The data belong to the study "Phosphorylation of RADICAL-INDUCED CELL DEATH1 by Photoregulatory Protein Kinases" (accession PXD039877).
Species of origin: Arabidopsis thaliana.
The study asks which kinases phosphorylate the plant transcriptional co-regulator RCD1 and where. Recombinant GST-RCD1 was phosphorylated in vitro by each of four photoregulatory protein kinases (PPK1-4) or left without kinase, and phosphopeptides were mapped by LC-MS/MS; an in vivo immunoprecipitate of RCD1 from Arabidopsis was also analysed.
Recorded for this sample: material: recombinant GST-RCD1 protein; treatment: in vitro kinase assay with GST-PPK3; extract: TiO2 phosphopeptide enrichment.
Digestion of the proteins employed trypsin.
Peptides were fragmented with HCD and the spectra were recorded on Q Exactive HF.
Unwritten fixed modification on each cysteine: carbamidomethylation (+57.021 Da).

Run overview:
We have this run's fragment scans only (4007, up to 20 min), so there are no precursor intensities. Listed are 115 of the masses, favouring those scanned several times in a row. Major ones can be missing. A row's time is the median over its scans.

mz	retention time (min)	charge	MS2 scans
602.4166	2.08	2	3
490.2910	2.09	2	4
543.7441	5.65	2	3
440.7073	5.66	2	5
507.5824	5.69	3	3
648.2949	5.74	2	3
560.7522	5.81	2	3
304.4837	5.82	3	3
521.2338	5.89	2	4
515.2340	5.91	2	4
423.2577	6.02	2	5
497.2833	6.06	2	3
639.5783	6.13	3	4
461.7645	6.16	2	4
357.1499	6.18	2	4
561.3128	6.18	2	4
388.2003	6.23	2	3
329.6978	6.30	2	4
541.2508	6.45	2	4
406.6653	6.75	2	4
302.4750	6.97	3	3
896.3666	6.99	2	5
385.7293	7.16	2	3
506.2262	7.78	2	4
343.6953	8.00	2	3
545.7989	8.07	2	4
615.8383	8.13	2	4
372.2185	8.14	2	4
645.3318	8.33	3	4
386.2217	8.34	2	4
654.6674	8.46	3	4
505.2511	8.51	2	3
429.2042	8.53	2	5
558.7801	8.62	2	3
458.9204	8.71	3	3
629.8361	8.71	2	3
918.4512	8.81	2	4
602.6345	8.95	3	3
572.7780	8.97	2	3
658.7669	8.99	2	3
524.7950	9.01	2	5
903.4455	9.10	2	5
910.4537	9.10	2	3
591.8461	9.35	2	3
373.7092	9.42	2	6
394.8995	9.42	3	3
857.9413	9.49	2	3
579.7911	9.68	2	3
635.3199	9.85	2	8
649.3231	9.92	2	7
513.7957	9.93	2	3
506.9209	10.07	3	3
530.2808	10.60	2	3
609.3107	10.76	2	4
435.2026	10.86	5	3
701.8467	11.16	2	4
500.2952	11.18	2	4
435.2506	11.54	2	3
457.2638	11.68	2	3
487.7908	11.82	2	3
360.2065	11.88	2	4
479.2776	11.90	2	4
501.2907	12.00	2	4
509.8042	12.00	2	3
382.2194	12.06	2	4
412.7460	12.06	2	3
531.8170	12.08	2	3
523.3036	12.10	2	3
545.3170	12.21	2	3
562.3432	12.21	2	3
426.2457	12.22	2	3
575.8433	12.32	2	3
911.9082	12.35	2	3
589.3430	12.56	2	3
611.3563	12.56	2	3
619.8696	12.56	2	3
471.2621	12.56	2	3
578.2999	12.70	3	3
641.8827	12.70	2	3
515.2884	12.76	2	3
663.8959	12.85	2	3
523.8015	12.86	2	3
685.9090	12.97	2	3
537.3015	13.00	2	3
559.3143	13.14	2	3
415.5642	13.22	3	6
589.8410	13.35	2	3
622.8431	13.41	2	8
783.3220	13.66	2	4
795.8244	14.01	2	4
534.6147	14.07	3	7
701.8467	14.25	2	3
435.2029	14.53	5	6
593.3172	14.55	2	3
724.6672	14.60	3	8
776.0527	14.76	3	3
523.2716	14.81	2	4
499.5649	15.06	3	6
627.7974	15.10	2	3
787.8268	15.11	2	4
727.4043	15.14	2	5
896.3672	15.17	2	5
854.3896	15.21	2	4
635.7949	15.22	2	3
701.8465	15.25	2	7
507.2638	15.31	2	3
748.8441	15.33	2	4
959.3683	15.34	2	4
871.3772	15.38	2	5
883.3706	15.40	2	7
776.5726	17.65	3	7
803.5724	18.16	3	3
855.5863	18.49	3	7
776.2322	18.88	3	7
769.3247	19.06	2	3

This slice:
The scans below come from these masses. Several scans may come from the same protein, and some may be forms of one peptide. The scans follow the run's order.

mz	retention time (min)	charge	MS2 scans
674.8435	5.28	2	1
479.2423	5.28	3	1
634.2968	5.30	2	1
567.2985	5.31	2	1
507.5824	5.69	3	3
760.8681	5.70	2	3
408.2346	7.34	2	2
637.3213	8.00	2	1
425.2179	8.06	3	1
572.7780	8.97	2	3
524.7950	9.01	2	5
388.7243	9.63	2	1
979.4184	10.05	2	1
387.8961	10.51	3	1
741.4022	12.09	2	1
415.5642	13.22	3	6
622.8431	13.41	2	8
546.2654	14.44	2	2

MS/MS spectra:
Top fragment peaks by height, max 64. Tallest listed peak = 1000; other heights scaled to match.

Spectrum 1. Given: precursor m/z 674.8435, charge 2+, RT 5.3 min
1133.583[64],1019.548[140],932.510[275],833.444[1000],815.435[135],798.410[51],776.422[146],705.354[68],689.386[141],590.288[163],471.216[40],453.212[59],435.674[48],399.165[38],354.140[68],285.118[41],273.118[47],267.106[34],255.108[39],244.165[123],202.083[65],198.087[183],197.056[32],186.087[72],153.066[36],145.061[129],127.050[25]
Ions assigned: 244.165 y2; 689.386 y6; 776.422 y7; 833.444 y8; 932.510 y9; 1019.548 y10; 1133.583 y11; 145.061 b2; 815.435 y8-H2O; 127.050 b2-H2O; 198.087 b3-H2O; 399.165 b5-H2O; 186.087 int AN; 202.083 int NS; 255.108 int SAN-H2O; 273.118 int SAN
Call: GSANSVGSSTTRPK [high]

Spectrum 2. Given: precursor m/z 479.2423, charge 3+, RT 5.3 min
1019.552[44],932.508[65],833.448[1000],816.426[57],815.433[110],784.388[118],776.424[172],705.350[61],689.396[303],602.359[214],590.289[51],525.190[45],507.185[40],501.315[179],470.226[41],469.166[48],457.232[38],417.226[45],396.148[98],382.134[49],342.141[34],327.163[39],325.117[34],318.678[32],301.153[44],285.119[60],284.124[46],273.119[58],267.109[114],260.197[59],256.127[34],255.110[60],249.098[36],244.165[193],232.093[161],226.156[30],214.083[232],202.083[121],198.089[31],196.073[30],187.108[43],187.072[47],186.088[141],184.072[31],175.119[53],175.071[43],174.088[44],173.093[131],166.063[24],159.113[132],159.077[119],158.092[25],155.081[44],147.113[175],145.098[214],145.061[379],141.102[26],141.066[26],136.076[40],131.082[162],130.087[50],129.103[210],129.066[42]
Relative to scan 1, this peptide measures about 87.03 Da heavier. The peaks in common include that scan's y2, y6, y7, y8, y9 and y10. Moved by the same mass: that scan's b2 to 232.093 (b3 here).
Ions assigned: 147.113 y1; 244.165 y2; 501.315 y4; 602.359 y5; 689.396 y6; 776.424 y7; 833.448 y8; 417.226 y8++; 932.508 y9; 1019.552 y10; 145.061 b2; 232.093 b3; 129.103 y1-H2O; 130.087 y1-NH3; 226.156 y2-H2O; 815.433 y8-H2O; 816.426 y8-NH3; 214.083 b3-H2O; 285.119 b4-H2O; 131.082 int SA-CO; 141.066 int SA-H2O; 158.092 int AN-CO; 159.077 int SA; 159.113 int SV-CO; 174.088 int NS-CO; 175.071 int SS; 184.072 int NS-H2O; 186.088 int AN; 187.108 int SV; 202.083 int NS; 255.110 int SAN-H2O; 273.119 int SAN; 301.153 int NSV
Call: SGSANSVGSSTTRPK [high]

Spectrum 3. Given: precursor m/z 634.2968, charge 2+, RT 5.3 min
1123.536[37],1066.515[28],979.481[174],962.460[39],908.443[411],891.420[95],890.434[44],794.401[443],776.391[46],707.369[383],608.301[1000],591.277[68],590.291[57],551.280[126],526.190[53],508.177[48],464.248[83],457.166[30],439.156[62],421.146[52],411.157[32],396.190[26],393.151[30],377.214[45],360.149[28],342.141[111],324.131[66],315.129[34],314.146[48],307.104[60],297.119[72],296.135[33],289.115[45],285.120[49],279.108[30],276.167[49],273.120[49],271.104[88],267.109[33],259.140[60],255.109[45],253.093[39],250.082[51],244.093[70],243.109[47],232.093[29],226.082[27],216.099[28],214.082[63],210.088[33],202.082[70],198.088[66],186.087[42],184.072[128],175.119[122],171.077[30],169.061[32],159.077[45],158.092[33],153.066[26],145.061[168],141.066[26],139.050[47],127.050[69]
Ions assigned: 175.119 y1; 276.167 y2; 377.214 y3; 464.248 y4; 551.280 y5; 608.301 y6; 707.369 y7; 794.401 y8; 908.443 y9; 979.481 y10; 1066.515 y11; 1123.536 y12; 145.061 b2; 202.082 b3; 289.115 b4; 360.149 b5; 158.092 y1-NH3; 259.140 y2-NH3; 590.291 y6-H2O; 591.277 y6-NH3; 776.391 y8-H2O; 890.434 y9-H2O; 891.420 y9-NH3; 962.460 y10-NH3; 127.050 b2-H2O; 184.072 b3-H2O; 271.104 b4-H2O; 342.141 b5-H2O; 457.166 b6-NH3; 141.066 int SA-H2O; 159.077 int SA; 186.087 int AN; 198.088 int GSA-H2O; 214.082 int SGS-H2O; 216.099 int GSA; 232.093 int SGS; 255.109 int SAN-H2O; 273.120 int SAN
Call: GSGSANSVGSSTTR [high]

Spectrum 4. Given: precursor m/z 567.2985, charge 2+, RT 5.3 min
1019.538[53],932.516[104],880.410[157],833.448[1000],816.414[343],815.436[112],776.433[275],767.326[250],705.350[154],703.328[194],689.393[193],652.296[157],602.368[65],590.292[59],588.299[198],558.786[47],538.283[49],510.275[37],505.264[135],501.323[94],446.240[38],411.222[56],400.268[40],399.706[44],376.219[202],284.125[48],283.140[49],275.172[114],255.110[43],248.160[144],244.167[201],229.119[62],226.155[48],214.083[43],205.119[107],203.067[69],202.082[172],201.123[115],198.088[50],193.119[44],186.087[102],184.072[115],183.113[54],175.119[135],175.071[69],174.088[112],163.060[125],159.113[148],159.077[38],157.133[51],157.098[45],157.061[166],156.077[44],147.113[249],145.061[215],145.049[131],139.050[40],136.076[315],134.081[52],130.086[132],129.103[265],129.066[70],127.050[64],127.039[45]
Compared with scan 1, this peptide measures about 215.09 Da lighter. Shared peaks include that scan's y2, y6, y7, y8, y9 and y10.
Ions assigned: 147.113 y1; 244.167 y2; 400.268 y3; 501.323 y4; 602.368 y5; 689.393 y6; 776.433 y7; 833.448 y8; 932.516 y9; 1019.538 y10; 510.275 y10++; 202.082 b2; 129.103 y1-H2O; 130.086 y1-NH3; 226.155 y2-H2O; 815.436 y8-H2O; 816.414 y8-NH3; 184.072 b2-H2O; 283.140 b3-H2O; 284.125 b3-NH3; 174.088 a2; 558.786 p-NH3++; 127.050 int GS-H2O; 145.061 int GS; 157.061 int SS-H2O; 157.098 int VG; 175.071 int SS; 446.240 int STTR
Call: NSVGSSTTRPK [high]

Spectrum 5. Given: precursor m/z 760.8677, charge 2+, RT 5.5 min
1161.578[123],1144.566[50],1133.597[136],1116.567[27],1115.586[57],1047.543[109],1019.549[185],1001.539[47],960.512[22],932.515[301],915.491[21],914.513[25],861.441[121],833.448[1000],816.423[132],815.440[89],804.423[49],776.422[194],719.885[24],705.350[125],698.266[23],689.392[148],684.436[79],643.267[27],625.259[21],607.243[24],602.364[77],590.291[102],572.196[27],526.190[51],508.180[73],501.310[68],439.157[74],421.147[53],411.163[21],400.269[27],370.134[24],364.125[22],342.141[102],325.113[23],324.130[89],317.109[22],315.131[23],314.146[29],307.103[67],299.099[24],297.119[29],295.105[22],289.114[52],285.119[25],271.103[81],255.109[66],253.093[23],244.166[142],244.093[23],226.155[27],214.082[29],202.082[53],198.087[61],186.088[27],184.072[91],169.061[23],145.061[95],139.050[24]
Relative to scan 2, the neutral mass is about 85.02 Da heavier. Shared peaks include scan 2's y2, y4, y5, y6, y7, y8, y9 and y10. Shifted by that mass: that scan's b3 to 317.109 (b4 here).
Ions assigned: 244.166 y2; 400.269 y3; 501.310 y4; 602.364 y5; 689.392 y6; 776.422 y7; 833.448 y8; 932.515 y9; 1019.549 y10; 1133.597 y11; 145.061 b2; 202.082 b3; 317.109 b4; 226.155 y2-H2O; 815.440 y8-H2O; 816.423 y8-NH3; 914.513 y9-H2O; 915.491 y9-NH3; 1001.539 y10-H2O; 1115.586 y11-H2O; 1116.567 y11-NH3; 184.072 b3-H2O; 299.099 b4-H2O; 370.134 b5-H2O; 572.196 b7-NH3; 289.114 a4; 186.088 int AN; 244.093 int GS(+27.99)A
Call: GSGS(+27.99)ANSVGSSTTRPK [medium] or GSGSANS(+27.99)VGSSTTRPK [very low]

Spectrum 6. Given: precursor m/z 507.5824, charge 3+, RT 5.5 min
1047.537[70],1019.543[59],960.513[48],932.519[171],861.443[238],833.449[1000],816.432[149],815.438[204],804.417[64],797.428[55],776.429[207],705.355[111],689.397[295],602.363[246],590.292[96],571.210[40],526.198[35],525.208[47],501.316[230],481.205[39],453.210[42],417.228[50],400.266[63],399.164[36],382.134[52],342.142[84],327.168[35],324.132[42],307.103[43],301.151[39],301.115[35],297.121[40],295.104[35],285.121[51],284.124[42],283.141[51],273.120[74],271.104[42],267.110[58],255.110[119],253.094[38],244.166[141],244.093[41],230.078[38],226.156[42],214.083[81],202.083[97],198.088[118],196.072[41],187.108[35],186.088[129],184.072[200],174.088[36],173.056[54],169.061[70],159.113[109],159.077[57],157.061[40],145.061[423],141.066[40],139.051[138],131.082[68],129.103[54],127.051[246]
Ions assigned: no ion series assigned
Call: not identified

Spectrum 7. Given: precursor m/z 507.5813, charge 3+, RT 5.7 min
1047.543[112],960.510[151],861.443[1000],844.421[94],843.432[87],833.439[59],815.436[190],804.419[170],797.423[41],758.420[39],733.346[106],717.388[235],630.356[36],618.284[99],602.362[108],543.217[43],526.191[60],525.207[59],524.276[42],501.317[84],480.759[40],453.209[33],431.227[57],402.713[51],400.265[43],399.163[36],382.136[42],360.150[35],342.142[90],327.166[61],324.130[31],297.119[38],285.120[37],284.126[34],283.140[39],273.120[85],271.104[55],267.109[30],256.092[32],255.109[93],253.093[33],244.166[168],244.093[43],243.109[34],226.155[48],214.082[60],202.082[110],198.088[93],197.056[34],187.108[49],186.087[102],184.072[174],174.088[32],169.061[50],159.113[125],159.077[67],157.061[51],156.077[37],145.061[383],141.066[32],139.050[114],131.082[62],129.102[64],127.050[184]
Against scan 2, the neutral mass is about 85.02 Da heavier. Recurring here: scan 2's y2, y4 and y5. Moved by the same mass: scan 2's y7 to 861.443 (y8 here).
Ions assigned: 244.166 y2; 400.265 y3; 501.317 y4; 602.362 y5; 717.388 y6; 804.419 y7; 402.713 y7++; 861.443 y8; 431.227 y8++; 960.510 y9; 480.759 y9++; 1047.543 y10; 524.276 y10++; 145.061 b2; 202.082 b3; 360.150 b5; 129.102 y1-H2O; 226.155 y2-H2O; 843.432 y8-H2O; 844.421 y8-NH3; 127.050 b2-H2O; 184.072 b3-H2O; 271.104 b4-H2O; 342.142 b5-H2O; 543.217 b7-H2O; 174.088 a3; 131.082 int SA-CO; 141.066 int SA-H2O; 159.077 int SA; 159.113 int SV-CO; 186.087 int AN; 187.108 int SV; 255.109 int SAN-H2O; 273.120 int SAN
Call: GSGSANSVGSS(+27.99)TTRPK [low] or GSGSANSVGSST(+27.99)TRPK [very low]

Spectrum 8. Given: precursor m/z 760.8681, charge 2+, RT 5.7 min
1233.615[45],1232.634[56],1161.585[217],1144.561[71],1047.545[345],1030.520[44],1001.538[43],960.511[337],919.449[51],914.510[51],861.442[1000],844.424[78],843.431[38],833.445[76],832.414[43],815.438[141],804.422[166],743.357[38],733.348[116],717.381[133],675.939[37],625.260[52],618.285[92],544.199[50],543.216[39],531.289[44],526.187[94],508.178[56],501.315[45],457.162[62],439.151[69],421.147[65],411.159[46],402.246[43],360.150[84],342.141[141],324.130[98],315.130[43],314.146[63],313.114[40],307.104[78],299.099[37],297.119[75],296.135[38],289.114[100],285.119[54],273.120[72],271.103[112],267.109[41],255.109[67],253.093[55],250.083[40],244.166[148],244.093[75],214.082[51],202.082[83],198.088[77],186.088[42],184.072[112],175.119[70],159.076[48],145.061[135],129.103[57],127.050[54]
Ions assigned: 244.166 y2; 501.315 y4; 804.422 y7; 861.442 y8; 960.511 y9; 1047.545 y10; 1161.585 y11; 1232.634 y12; 145.061 b2; 202.082 b3; 289.114 b4; 360.150 b5; 129.103 y1-H2O; 843.431 y8-H2O; 844.424 y8-NH3; 1030.520 y10-NH3; 1144.561 y11-NH3; 127.050 b2-H2O; 184.072 b3-H2O; 271.103 b4-H2O; 342.141 b5-H2O; 543.216 b7-H2O; 544.199 b7-NH3; 159.076 int SA; 186.088 int AN; 255.109 int SAN-H2O; 273.120 int SAN
Call: GSGSANSVGSS(+27.99)TTRPK [low] or GSGSANSVGSST(+27.99)TRPK [very low] or GSGSANSVGS(+27.99)STTRPK [very low]

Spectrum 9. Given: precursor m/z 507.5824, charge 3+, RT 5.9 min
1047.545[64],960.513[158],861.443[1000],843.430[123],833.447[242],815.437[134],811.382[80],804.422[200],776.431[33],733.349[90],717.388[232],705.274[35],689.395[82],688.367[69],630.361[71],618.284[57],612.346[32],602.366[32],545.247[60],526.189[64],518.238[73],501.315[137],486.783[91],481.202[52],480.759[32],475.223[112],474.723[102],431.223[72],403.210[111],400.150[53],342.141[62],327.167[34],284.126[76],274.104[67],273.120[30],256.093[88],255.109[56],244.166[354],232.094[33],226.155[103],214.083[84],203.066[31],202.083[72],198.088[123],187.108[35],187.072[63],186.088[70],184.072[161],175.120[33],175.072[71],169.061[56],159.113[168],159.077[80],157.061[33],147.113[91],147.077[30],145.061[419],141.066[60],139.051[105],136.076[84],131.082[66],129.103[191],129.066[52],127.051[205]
Against scan 2, this peptide measures about 85.02 Da heavier. Shared peaks include that scan's y1, y2 and y4. Shifted by that mass: scan 2's y7 to 861.443 (y8 here).
Ions assigned: 147.113 y1; 244.166 y2; 501.315 y4; 630.361 y5; 717.388 y6; 804.422 y7; 861.443 y8; 431.223 y8++; 960.513 y9; 480.759 y9++; 1047.545 y10; 145.061 b2; 202.083 b3; 129.103 y1-H2O; 226.155 y2-H2O; 612.346 y5-H2O; 843.430 y8-H2O; 127.051 b2-H2O; 184.072 b3-H2O; 342.141 b5-H2O; 131.082 int SA-CO; 141.066 int SA-H2O; 147.077 int SS-CO; 157.061 int SS-H2O; 159.077 int SA; 159.113 int SV-CO; 175.072 int SS; 186.088 int AN; 187.108 int SV; 214.083 int SGS-H2O; 232.094 int SGS; 255.109 int SAN-H2O; 273.120 int SAN
Call: GSGSANSVGSST(+27.99)TRPK [low] or GSGSANSVGSS(+27.99)TTRPK [very low] or GSGSANSVGS(+27.99)STTRPK [very low] or GSGSANSVGSSTT(+27.99)RPK [very low]

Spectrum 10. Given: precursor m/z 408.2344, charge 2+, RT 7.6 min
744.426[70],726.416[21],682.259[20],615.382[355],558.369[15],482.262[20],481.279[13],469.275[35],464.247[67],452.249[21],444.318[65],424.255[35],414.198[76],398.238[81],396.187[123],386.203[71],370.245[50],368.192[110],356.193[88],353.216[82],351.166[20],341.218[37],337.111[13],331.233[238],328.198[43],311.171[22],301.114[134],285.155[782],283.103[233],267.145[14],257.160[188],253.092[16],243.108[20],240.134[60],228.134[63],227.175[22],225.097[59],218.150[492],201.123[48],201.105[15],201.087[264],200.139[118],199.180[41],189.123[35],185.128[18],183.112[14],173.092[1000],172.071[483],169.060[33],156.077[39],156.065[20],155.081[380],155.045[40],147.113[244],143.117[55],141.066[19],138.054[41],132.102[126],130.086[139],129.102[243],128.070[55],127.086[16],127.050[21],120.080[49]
Ions assigned: 147.113 y1; 218.150 y2; 331.233 y3; 444.318 y4; 615.382 y6; 744.426 y7; 201.087 b2; 129.102 y1-H2O; 130.086 y1-NH3; 200.139 y2-H2O; 201.123 y2-NH3; 726.416 y7-H2O; 173.092 a2; 283.103 int EGN-H2O; 285.155 int GNL; 301.114 int EGN; 341.218 int NLI; 398.238 int GNLI; 414.198 int EGNL
Call: AEGNLIAK [high]

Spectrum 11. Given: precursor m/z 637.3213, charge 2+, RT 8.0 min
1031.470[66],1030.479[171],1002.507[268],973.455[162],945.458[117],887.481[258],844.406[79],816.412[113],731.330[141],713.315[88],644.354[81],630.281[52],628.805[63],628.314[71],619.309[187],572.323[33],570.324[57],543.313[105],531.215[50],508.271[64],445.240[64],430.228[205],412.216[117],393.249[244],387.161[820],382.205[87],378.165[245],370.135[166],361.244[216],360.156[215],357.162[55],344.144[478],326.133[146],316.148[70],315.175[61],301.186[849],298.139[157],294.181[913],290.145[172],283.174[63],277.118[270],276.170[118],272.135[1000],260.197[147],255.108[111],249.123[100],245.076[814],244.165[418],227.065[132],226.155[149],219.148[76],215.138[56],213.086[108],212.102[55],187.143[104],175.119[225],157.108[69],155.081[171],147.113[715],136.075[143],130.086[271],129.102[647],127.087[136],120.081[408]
Ions assigned: 147.113 y1; 244.165 y2; 301.186 y3; 430.228 y4; 543.313 y5; 644.354 y6; 887.481 y9; 1002.507 y10; 272.135 b2; 387.161 b3; 531.215 b5; 630.281 b6; 731.330 b7; 844.406 b8; 973.455 b9; 1030.479 b10; 129.102 y1-H2O; 130.086 y1-NH3; 226.155 y2-H2O; 283.174 y3-H2O; 412.216 y4-H2O; 255.108 b2-NH3; 370.135 b3-NH3; 713.315 b7-H2O; 357.162 b7-H2O++; 945.458 a9; 628.314 p-H2O++; 628.805 p-NH3++; 127.087 int GP-CO; 155.081 int GP; 187.143 int TL-CO; 215.138 int TL
Call: RDN(+0.98)SGVTLEGPK [high]

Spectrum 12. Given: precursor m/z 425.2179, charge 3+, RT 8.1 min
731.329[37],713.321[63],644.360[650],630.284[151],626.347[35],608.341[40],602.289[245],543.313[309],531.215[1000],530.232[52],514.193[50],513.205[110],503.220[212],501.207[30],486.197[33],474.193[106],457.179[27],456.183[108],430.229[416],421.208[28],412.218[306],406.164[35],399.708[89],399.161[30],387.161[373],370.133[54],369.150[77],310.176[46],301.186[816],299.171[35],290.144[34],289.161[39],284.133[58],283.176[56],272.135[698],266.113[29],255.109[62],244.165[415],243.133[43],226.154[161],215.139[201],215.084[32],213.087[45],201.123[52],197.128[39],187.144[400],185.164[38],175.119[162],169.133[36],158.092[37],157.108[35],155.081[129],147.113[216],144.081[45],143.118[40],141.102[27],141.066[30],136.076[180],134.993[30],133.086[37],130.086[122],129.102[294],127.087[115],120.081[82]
The same neutral mass as scan 11, in a different charge state and at about the same time. Recurring here: scan 11's b6, b7, y1, y2, y3, y4, y5 and y6.
Ions assigned: 147.113 y1; 244.165 y2; 301.186 y3; 430.229 y4; 543.313 y5; 644.360 y6; 272.135 b2; 387.161 b3; 474.193 b4; 531.215 b5; 266.113 b5++; 630.284 b6; 731.329 b7; 129.102 y1-H2O; 130.086 y1-NH3; 226.154 y2-H2O; 283.176 y3-H2O; 412.218 y4-H2O; 626.347 y6-H2O; 255.109 b2-NH3; 369.150 b3-H2O; 370.133 b3-NH3; 456.183 b4-H2O; 513.205 b5-H2O; 514.193 b5-NH3; 713.321 b7-H2O; 503.220 a5; 602.289 a6; 127.087 int GP-CO; 155.081 int GP; 187.144 int TL-CO; 197.128 int TL-H2O; 201.123 int VT; 215.139 int TL; 243.133 int LE
Call: RDN(+0.98)SGVTLEGPK [high]

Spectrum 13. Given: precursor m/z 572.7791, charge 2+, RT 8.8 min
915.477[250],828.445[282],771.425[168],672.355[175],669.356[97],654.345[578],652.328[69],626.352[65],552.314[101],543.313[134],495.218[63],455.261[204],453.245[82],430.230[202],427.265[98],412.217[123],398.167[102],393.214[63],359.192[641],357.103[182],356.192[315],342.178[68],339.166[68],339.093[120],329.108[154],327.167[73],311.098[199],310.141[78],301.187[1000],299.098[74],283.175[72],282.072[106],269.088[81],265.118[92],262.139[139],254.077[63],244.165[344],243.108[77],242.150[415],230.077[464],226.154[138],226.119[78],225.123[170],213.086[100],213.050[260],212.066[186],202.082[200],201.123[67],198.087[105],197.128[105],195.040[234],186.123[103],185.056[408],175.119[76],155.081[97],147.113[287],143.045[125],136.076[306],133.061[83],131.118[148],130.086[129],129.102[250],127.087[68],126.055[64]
Relative to scan 11, this peptide measures about 129.08 Da lighter. The peaks in common include scan 11's y1, y2, y3, y4 and y5.
Ions assigned: 147.113 y1; 244.165 y2; 301.187 y3; 430.230 y4; 543.313 y5; 672.355 y6; 771.425 y7; 828.445 y8; 915.477 y9; 230.077 b2; 129.102 y1-H2O; 130.086 y1-NH3; 226.154 y2-H2O; 283.175 y3-H2O; 412.217 y4-H2O; 654.345 y6-H2O; 212.066 b2-H2O; 213.050 b2-NH3; 299.098 b3-H2O; 357.103 b4-NH3; 202.082 a2; 127.087 int GP-CO; 155.081 int GP
Call: DNSGVT(+27.99)LEGPK [fairly high]

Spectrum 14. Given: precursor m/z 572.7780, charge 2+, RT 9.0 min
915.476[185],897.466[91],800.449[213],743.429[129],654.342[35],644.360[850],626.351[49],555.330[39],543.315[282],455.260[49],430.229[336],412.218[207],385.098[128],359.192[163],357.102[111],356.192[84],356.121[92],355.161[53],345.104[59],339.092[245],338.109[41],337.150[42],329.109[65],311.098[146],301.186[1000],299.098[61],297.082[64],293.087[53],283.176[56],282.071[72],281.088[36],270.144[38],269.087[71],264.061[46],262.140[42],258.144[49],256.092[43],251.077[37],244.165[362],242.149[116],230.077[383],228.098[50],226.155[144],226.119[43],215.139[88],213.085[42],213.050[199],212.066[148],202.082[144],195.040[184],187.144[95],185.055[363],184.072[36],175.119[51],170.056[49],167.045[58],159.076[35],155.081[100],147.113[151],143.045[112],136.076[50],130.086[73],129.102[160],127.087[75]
The same precursor as scan 13 and at about the same time. A modification may sit on another residue here, which would move the fragments between the two sites. The peaks in common include scan 13's b2, y1, y2, y3, y4, y5 and y9.
Ions assigned: 147.113 y1; 244.165 y2; 301.186 y3; 430.229 y4; 543.315 y5; 644.360 y6; 743.429 y7; 800.449 y8; 915.476 y9; 230.077 b2; 345.104 b3; 129.102 y1-H2O; 130.086 y1-NH3; 226.155 y2-H2O; 283.176 y3-H2O; 412.218 y4-H2O; 626.351 y6-H2O; 897.466 y9-H2O; 212.066 b2-H2O; 213.050 b2-NH3; 385.098 b4-NH3; 202.082 a2; 127.087 int GP-CO; 155.081 int GP; 187.144 int TL-CO; 215.139 int TL; 258.144 int GVT
Call: DNS(+27.99)GVTLEGPK [fairly high]

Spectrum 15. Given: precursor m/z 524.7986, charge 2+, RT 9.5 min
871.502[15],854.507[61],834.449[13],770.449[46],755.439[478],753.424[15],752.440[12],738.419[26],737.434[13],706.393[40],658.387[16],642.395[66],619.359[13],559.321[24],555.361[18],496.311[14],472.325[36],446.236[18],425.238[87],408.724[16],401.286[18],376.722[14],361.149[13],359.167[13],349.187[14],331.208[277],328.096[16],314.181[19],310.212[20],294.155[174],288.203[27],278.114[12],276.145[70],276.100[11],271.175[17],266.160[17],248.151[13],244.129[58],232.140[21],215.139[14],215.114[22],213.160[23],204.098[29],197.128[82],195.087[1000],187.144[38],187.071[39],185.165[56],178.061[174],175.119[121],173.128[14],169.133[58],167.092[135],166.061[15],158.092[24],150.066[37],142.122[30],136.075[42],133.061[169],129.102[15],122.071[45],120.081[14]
Ions assigned: 175.119 y1; 232.140 y2; 331.208 y3; 446.236 y4; 559.321 y5; 658.387 y6; 755.439 y7; 854.507 y8; 195.087 b2; 294.155 b3; 158.092 y1-NH3; 215.114 y2-NH3; 314.181 y3-NH3; 737.434 y7-H2O; 738.419 y7-NH3; 276.145 b3-H2O; 167.092 a2; 266.160 a3; 169.133 int VP-CO; 185.165 int VL-CO; 197.128 int VP; 213.160 int VL; 310.212 int PVL; 425.238 int PVLD
Call: GHVPVLDVGR [high]

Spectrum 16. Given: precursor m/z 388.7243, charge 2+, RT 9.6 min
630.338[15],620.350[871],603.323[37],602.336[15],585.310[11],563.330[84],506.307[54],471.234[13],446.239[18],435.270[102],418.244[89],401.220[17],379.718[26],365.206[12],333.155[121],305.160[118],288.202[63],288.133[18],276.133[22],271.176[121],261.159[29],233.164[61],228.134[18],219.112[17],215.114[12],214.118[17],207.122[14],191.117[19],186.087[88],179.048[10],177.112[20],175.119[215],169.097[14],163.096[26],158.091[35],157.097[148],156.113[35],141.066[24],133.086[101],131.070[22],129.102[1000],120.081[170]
Ions assigned: 175.119 y1; 288.202 y2; 435.270 y3; 506.307 y4; 563.330 y5; 620.350 y6; 157.097 b2; 214.118 b3; 158.091 y1-NH3; 271.176 y2-NH3; 418.244 y3-NH3; 603.323 y6-NH3; 471.234 b6-H2O; 129.102 a2; 379.718 p-H2O++; 186.087 int GGA; 191.117 int AF-CO; 219.112 int AF; 233.164 int FI-CO; 261.159 int FI; 276.133 int GAF; 333.155 int GGAF; 120.081 immonium F
Call: GVGGAFIR [high]

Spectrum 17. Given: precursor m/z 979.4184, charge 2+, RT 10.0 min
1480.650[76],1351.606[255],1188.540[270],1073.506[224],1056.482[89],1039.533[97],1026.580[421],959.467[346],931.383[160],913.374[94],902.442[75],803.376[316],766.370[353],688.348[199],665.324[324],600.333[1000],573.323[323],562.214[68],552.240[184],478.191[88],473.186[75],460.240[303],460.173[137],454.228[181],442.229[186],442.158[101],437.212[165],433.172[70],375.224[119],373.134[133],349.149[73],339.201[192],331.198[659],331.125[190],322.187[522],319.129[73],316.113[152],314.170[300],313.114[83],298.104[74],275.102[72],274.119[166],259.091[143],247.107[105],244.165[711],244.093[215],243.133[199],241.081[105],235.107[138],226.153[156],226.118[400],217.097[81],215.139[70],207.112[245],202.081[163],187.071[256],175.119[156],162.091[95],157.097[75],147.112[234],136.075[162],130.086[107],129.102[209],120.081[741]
Ions assigned: 147.112 y1; 244.165 y2; 331.198 y3; 460.240 y4; 573.323 y5; 688.348 y6; 803.376 y7; 902.442 y8; 959.467 y9; 1073.506 y10; 1188.540 y11; 1351.606 y12; 1480.650 y13; 235.107 b2; 349.149 b4; 478.191 b5; 129.102 y1-H2O; 130.086 y1-NH3; 226.153 y2-H2O; 314.170 y3-NH3; 442.229 y4-H2O; 1056.482 y10-NH3; 217.097 b2-H2O; 274.119 b3-H2O; 207.112 a2; 157.097 int GV; 187.071 int GE; 202.081 int SGG; 215.139 int IE-CO; 241.081 int EE-H2O; 243.133 int IE; 244.093 int GGE; 259.091 int EE; 298.104 int GEE-H2O; 316.113 int GEE; 331.125 int SGGE; 373.134 int GGEE; 473.186 int DDIE; 120.081 immonium F; 136.075 immonium Y
Call: FSGGEEYDNGVDDIESPK [high]

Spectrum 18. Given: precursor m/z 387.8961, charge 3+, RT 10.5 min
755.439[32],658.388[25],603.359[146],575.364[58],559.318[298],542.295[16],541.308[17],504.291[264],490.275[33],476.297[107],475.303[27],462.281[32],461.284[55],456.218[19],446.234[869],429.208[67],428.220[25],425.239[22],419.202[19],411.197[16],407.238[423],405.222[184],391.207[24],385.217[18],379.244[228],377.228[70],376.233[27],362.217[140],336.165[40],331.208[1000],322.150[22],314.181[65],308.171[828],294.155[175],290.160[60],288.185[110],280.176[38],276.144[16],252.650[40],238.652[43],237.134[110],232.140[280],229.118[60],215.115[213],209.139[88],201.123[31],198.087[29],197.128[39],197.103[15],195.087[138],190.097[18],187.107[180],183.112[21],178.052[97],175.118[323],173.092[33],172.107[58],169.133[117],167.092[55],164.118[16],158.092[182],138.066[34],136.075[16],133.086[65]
Relative to scan 15, this peptide measures about 113.08 Da heavier. Recurring here: that scan's y1, y2, y3, y4, y5, y6 and y7. Moved by the same mass: that scan's b2 to 308.171 (b3 here), b3 to 407.238 (b4 here).
Ions assigned: 175.118 y1; 232.140 y2; 331.208 y3; 446.234 y4; 559.318 y5; 658.388 y6; 755.439 y7; 308.171 b3; 407.238 b4; 504.291 b5; 252.650 b5++; 603.359 b6; 158.092 y1-NH3; 215.115 y2-NH3; 314.181 y3-NH3; 428.220 y4-H2O; 429.208 y4-NH3; 541.308 y5-H2O; 542.295 y5-NH3; 290.160 b3-H2O; 280.176 a3; 379.244 a4; 476.297 a5; 575.364 a6; 167.092 int GH-CO; 169.133 int VP-CO; 195.087 int GH; 197.128 int VP; 201.123 int LD-CO; 209.139 int HV-CO; 229.118 int LD; 237.134 int HV; 294.155 int GHV; 391.207 int GHVP; 425.239 int PVLD
Call: LGHVPVLDVGR [high]

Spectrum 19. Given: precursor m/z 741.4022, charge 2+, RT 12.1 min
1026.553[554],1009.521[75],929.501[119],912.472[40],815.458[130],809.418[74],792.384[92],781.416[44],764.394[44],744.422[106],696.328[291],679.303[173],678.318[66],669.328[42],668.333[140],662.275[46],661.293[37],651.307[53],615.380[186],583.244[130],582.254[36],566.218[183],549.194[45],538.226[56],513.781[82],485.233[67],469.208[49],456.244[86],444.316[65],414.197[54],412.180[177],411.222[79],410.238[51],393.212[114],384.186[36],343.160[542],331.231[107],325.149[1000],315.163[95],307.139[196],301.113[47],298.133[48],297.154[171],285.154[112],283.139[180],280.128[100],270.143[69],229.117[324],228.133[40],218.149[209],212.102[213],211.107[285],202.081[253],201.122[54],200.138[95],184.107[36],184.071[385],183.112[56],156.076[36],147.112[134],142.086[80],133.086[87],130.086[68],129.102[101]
Relative to scan 10, this peptide measures about 666.34 Da heavier. The peaks in common include that scan's y1, y2, y3, y4, y6 and y7.
Ions assigned: 147.112 y1; 218.149 y2; 331.231 y3; 444.316 y4; 615.380 y6; 744.422 y7; 815.458 y8; 929.501 y9; 1026.553 y10; 513.781 y10++; 142.086 b1; 229.117 b2; 343.160 b3; 456.244 b4; 129.102 y1-H2O; 130.086 y1-NH3; 200.138 y2-H2O; 912.472 y9-NH3; 1009.521 y10-NH3; 211.107 b2-H2O; 325.149 b3-H2O; 201.122 a2; 315.163 a3; 184.071 int SN-H2O; 184.107 int PN-CO; 202.081 int SN; 212.102 int PN; 228.133 int NL; 283.139 int PNA; 285.154 int GNL; 301.113 int EGN; 412.180 int PNAE; 414.197 int EGNL; 583.244 int PNAEGN
Call: (+27.99)-LSNLPNAEGNLIAK [fairly high] or LS(+27.99)NLPNAEGNLIAK [very low]

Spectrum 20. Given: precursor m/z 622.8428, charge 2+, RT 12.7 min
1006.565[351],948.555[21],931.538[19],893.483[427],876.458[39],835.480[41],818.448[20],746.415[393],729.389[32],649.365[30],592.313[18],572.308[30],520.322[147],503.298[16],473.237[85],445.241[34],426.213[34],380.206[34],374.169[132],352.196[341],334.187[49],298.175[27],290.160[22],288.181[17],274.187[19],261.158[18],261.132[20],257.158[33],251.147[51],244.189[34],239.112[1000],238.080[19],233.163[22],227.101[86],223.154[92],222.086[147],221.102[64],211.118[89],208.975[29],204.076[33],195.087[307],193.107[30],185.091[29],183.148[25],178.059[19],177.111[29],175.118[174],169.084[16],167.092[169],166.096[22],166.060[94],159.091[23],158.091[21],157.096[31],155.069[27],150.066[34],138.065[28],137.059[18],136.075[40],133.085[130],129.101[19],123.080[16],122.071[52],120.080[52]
Ions assigned: 175.118 y1; 274.187 y2; 520.322 y4; 649.365 y5; 746.415 y6; 893.483 y7; 1006.565 y8; 239.112 b2; 352.196 b3; 158.091 y1-NH3; 257.158 y2-NH3; 503.298 y4-NH3; 729.389 y6-NH3; 876.458 y7-NH3; 221.102 b2-H2O; 334.187 b3-H2O; 211.118 a2; 223.154 int HI-CO; 227.101 int PE; 233.163 int IF-CO; 251.147 int HI; 261.158 int IF; 374.169 int FPE; 473.237 int PEFV; 572.308 int PEFVV; 120.080 immonium F
Call: THIFPEFVVR [high]

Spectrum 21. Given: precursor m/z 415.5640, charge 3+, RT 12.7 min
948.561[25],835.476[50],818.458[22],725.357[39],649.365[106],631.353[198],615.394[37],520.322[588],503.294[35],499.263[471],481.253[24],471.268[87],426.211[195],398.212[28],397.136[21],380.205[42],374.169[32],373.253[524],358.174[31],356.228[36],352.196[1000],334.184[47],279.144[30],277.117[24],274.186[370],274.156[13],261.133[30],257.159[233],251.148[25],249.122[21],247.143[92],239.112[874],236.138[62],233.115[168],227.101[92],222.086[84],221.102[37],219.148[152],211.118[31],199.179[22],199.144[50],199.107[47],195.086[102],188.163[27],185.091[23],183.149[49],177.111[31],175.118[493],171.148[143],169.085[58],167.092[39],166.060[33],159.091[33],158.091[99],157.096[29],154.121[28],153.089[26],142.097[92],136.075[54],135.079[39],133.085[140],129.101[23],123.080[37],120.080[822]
The same neutral mass as scan 20, at another charge and at about the same time. Shared peaks include scan 20's b2, b3, y1, y2, y4 and y5.
Ions assigned: 175.118 y1; 274.186 y2; 373.253 y3; 520.322 y4; 649.365 y5; 239.112 b2; 352.196 b3; 499.263 b4; 725.357 b6; 158.091 y1-NH3; 257.159 y2-NH3; 356.228 y3-NH3; 503.294 y4-NH3; 631.353 y5-H2O; 221.102 b2-H2O; 334.184 b3-H2O; 481.253 b4-H2O; 211.118 a2; 471.268 a4; 171.148 int VV-CO; 199.107 int PE-CO; 199.144 int VV; 219.148 int FV-CO; 227.101 int PE; 247.143 int FV; 249.122 int EF-CO; 251.148 int HI; 277.117 int EF; 374.169 int FPE; 120.080 immonium F
Call: THIFPEFVVR [high]

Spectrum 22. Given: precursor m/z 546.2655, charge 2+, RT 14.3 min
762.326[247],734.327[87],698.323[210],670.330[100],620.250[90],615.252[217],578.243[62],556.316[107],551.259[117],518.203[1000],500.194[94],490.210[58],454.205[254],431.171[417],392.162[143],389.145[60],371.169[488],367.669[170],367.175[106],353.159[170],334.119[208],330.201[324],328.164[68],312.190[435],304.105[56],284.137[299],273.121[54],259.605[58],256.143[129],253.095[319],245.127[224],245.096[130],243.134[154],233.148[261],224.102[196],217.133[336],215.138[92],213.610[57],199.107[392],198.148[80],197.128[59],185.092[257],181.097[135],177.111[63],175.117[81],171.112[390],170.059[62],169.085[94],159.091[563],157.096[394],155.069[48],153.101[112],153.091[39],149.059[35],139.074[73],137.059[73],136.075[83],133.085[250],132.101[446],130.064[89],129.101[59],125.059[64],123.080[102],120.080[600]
Ions assigned: 132.101 y1; 233.148 y2; 330.201 y3; 185.092 b2; 371.169 b3; 518.203 b4; 615.252 b5; 762.326 b6; 215.138 y2-H2O; 312.190 y3-H2O; 556.316 y5-H2O; 353.159 b3-H2O; 454.205 b4-CH4SO; 500.194 b4-H2O; 551.259 b5-CH4SO; 698.323 b6-CH4SO; 157.096 a2; 490.210 a4; 734.327 a6; 171.112 int PT-CO; 181.097 int PT-H2O; 199.107 int PT; 217.133 int PF-CO; 245.096 int M(+15.99)P; 245.127 int PF; 256.143 int PW-CO; 284.137 int PW; 334.119 int WM(+15.99); 392.162 int M(+15.99)PF; 431.171 int PWM(+15.99); 578.243 int WM(+15.99)PF; 120.080 immonium F; 159.091 immonium W
Call: SPWM(+15.99)PFPTL [high]

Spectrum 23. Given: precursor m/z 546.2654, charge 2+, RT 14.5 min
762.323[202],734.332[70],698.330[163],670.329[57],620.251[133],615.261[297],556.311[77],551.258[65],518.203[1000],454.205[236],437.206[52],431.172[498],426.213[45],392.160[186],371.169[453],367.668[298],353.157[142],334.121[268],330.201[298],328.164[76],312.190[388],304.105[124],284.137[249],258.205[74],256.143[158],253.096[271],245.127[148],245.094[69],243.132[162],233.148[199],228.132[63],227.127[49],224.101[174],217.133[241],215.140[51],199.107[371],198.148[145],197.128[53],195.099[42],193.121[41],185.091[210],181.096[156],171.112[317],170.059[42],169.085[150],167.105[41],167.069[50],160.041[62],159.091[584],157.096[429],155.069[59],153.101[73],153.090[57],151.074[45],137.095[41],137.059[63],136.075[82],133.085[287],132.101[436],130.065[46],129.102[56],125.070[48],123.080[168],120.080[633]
Same precursor as scan 22 and at about the same time. Shared peaks include that scan's b2, b3, b4, b5, b6, y1, y2 and y3.
Ions assigned: 132.101 y1; 233.148 y2; 330.201 y3; 185.091 b2; 371.169 b3; 518.203 b4; 615.261 b5; 762.323 b6; 215.140 y2-H2O; 312.190 y3-H2O; 556.311 y5-H2O; 353.157 b3-H2O; 454.205 b4-CH4SO; 551.258 b5-CH4SO; 698.330 b6-CH4SO; 157.096 a2; 734.332 a6; 171.112 int PT-CO; 181.096 int PT-H2O; 199.107 int PT; 217.133 int PF-CO; 245.094 int M(+15.99)P; 245.127 int PF; 256.143 int PW-CO; 284.137 int PW; 334.121 int WM(+15.99); 392.160 int M(+15.99)PF; 431.172 int PWM(+15.99); 120.080 immonium F; 159.091 immonium W
Call: SPWM(+15.99)PFPTL [high]

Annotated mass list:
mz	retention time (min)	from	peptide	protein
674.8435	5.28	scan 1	GSANSVGSSTTRPK	RCD1
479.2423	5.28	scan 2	SGSANSVGSSTTRPK	RCD1
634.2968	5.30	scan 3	GSGSANSVGSSTTR	RCD1
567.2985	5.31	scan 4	NSVGSSTTRPK	RCD1
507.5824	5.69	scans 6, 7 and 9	GSGSANSVGSST(+27.99)TRPK (site uncertain)	RCD1
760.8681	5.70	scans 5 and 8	GSGS(+27.99)ANSVGSSTTRPK (site uncertain)	RCD1
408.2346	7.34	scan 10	AEGNLIAK	RCD1
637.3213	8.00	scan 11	RDN(+0.98)SGVTLEGPK	RCD1
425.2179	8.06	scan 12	RDN(+0.98)SGVTLEGPK	RCD1
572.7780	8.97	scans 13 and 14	DNS(+27.99)GVTLEGPK	RCD1
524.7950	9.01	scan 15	GHVPVLDVGR	RCD1
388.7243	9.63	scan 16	GVGGAFIR	RCD1
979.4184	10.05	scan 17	FSGGEEYDNGVDDIESPK	RCD1
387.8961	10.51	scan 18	LGHVPVLDVGR	RCD1
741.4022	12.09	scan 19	(+27.99)-LSNLPNAEGNLIAK (site uncertain)	RCD1
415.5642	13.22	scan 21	THIFPEFVVR	RCD1
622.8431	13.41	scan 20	THIFPEFVVR	RCD1
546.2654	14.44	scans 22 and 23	SPWM(+15.99)PFPTL	RCD1

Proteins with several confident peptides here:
- Scans 1, 2, 3, 4, 5, 7, 8, 9, 10, 11, 12, 13, 14, 15, 16, 17, 18, 19, 20, 21, 22 and 23: 15 peptides of Inactive poly [ADP-ribose] polymerase RCD1 (RCD1, Q8RY59). These scans cover residues 289-299, 349-356, 410-427, 438-447, 450-475 and 489-513 of its 589 residues.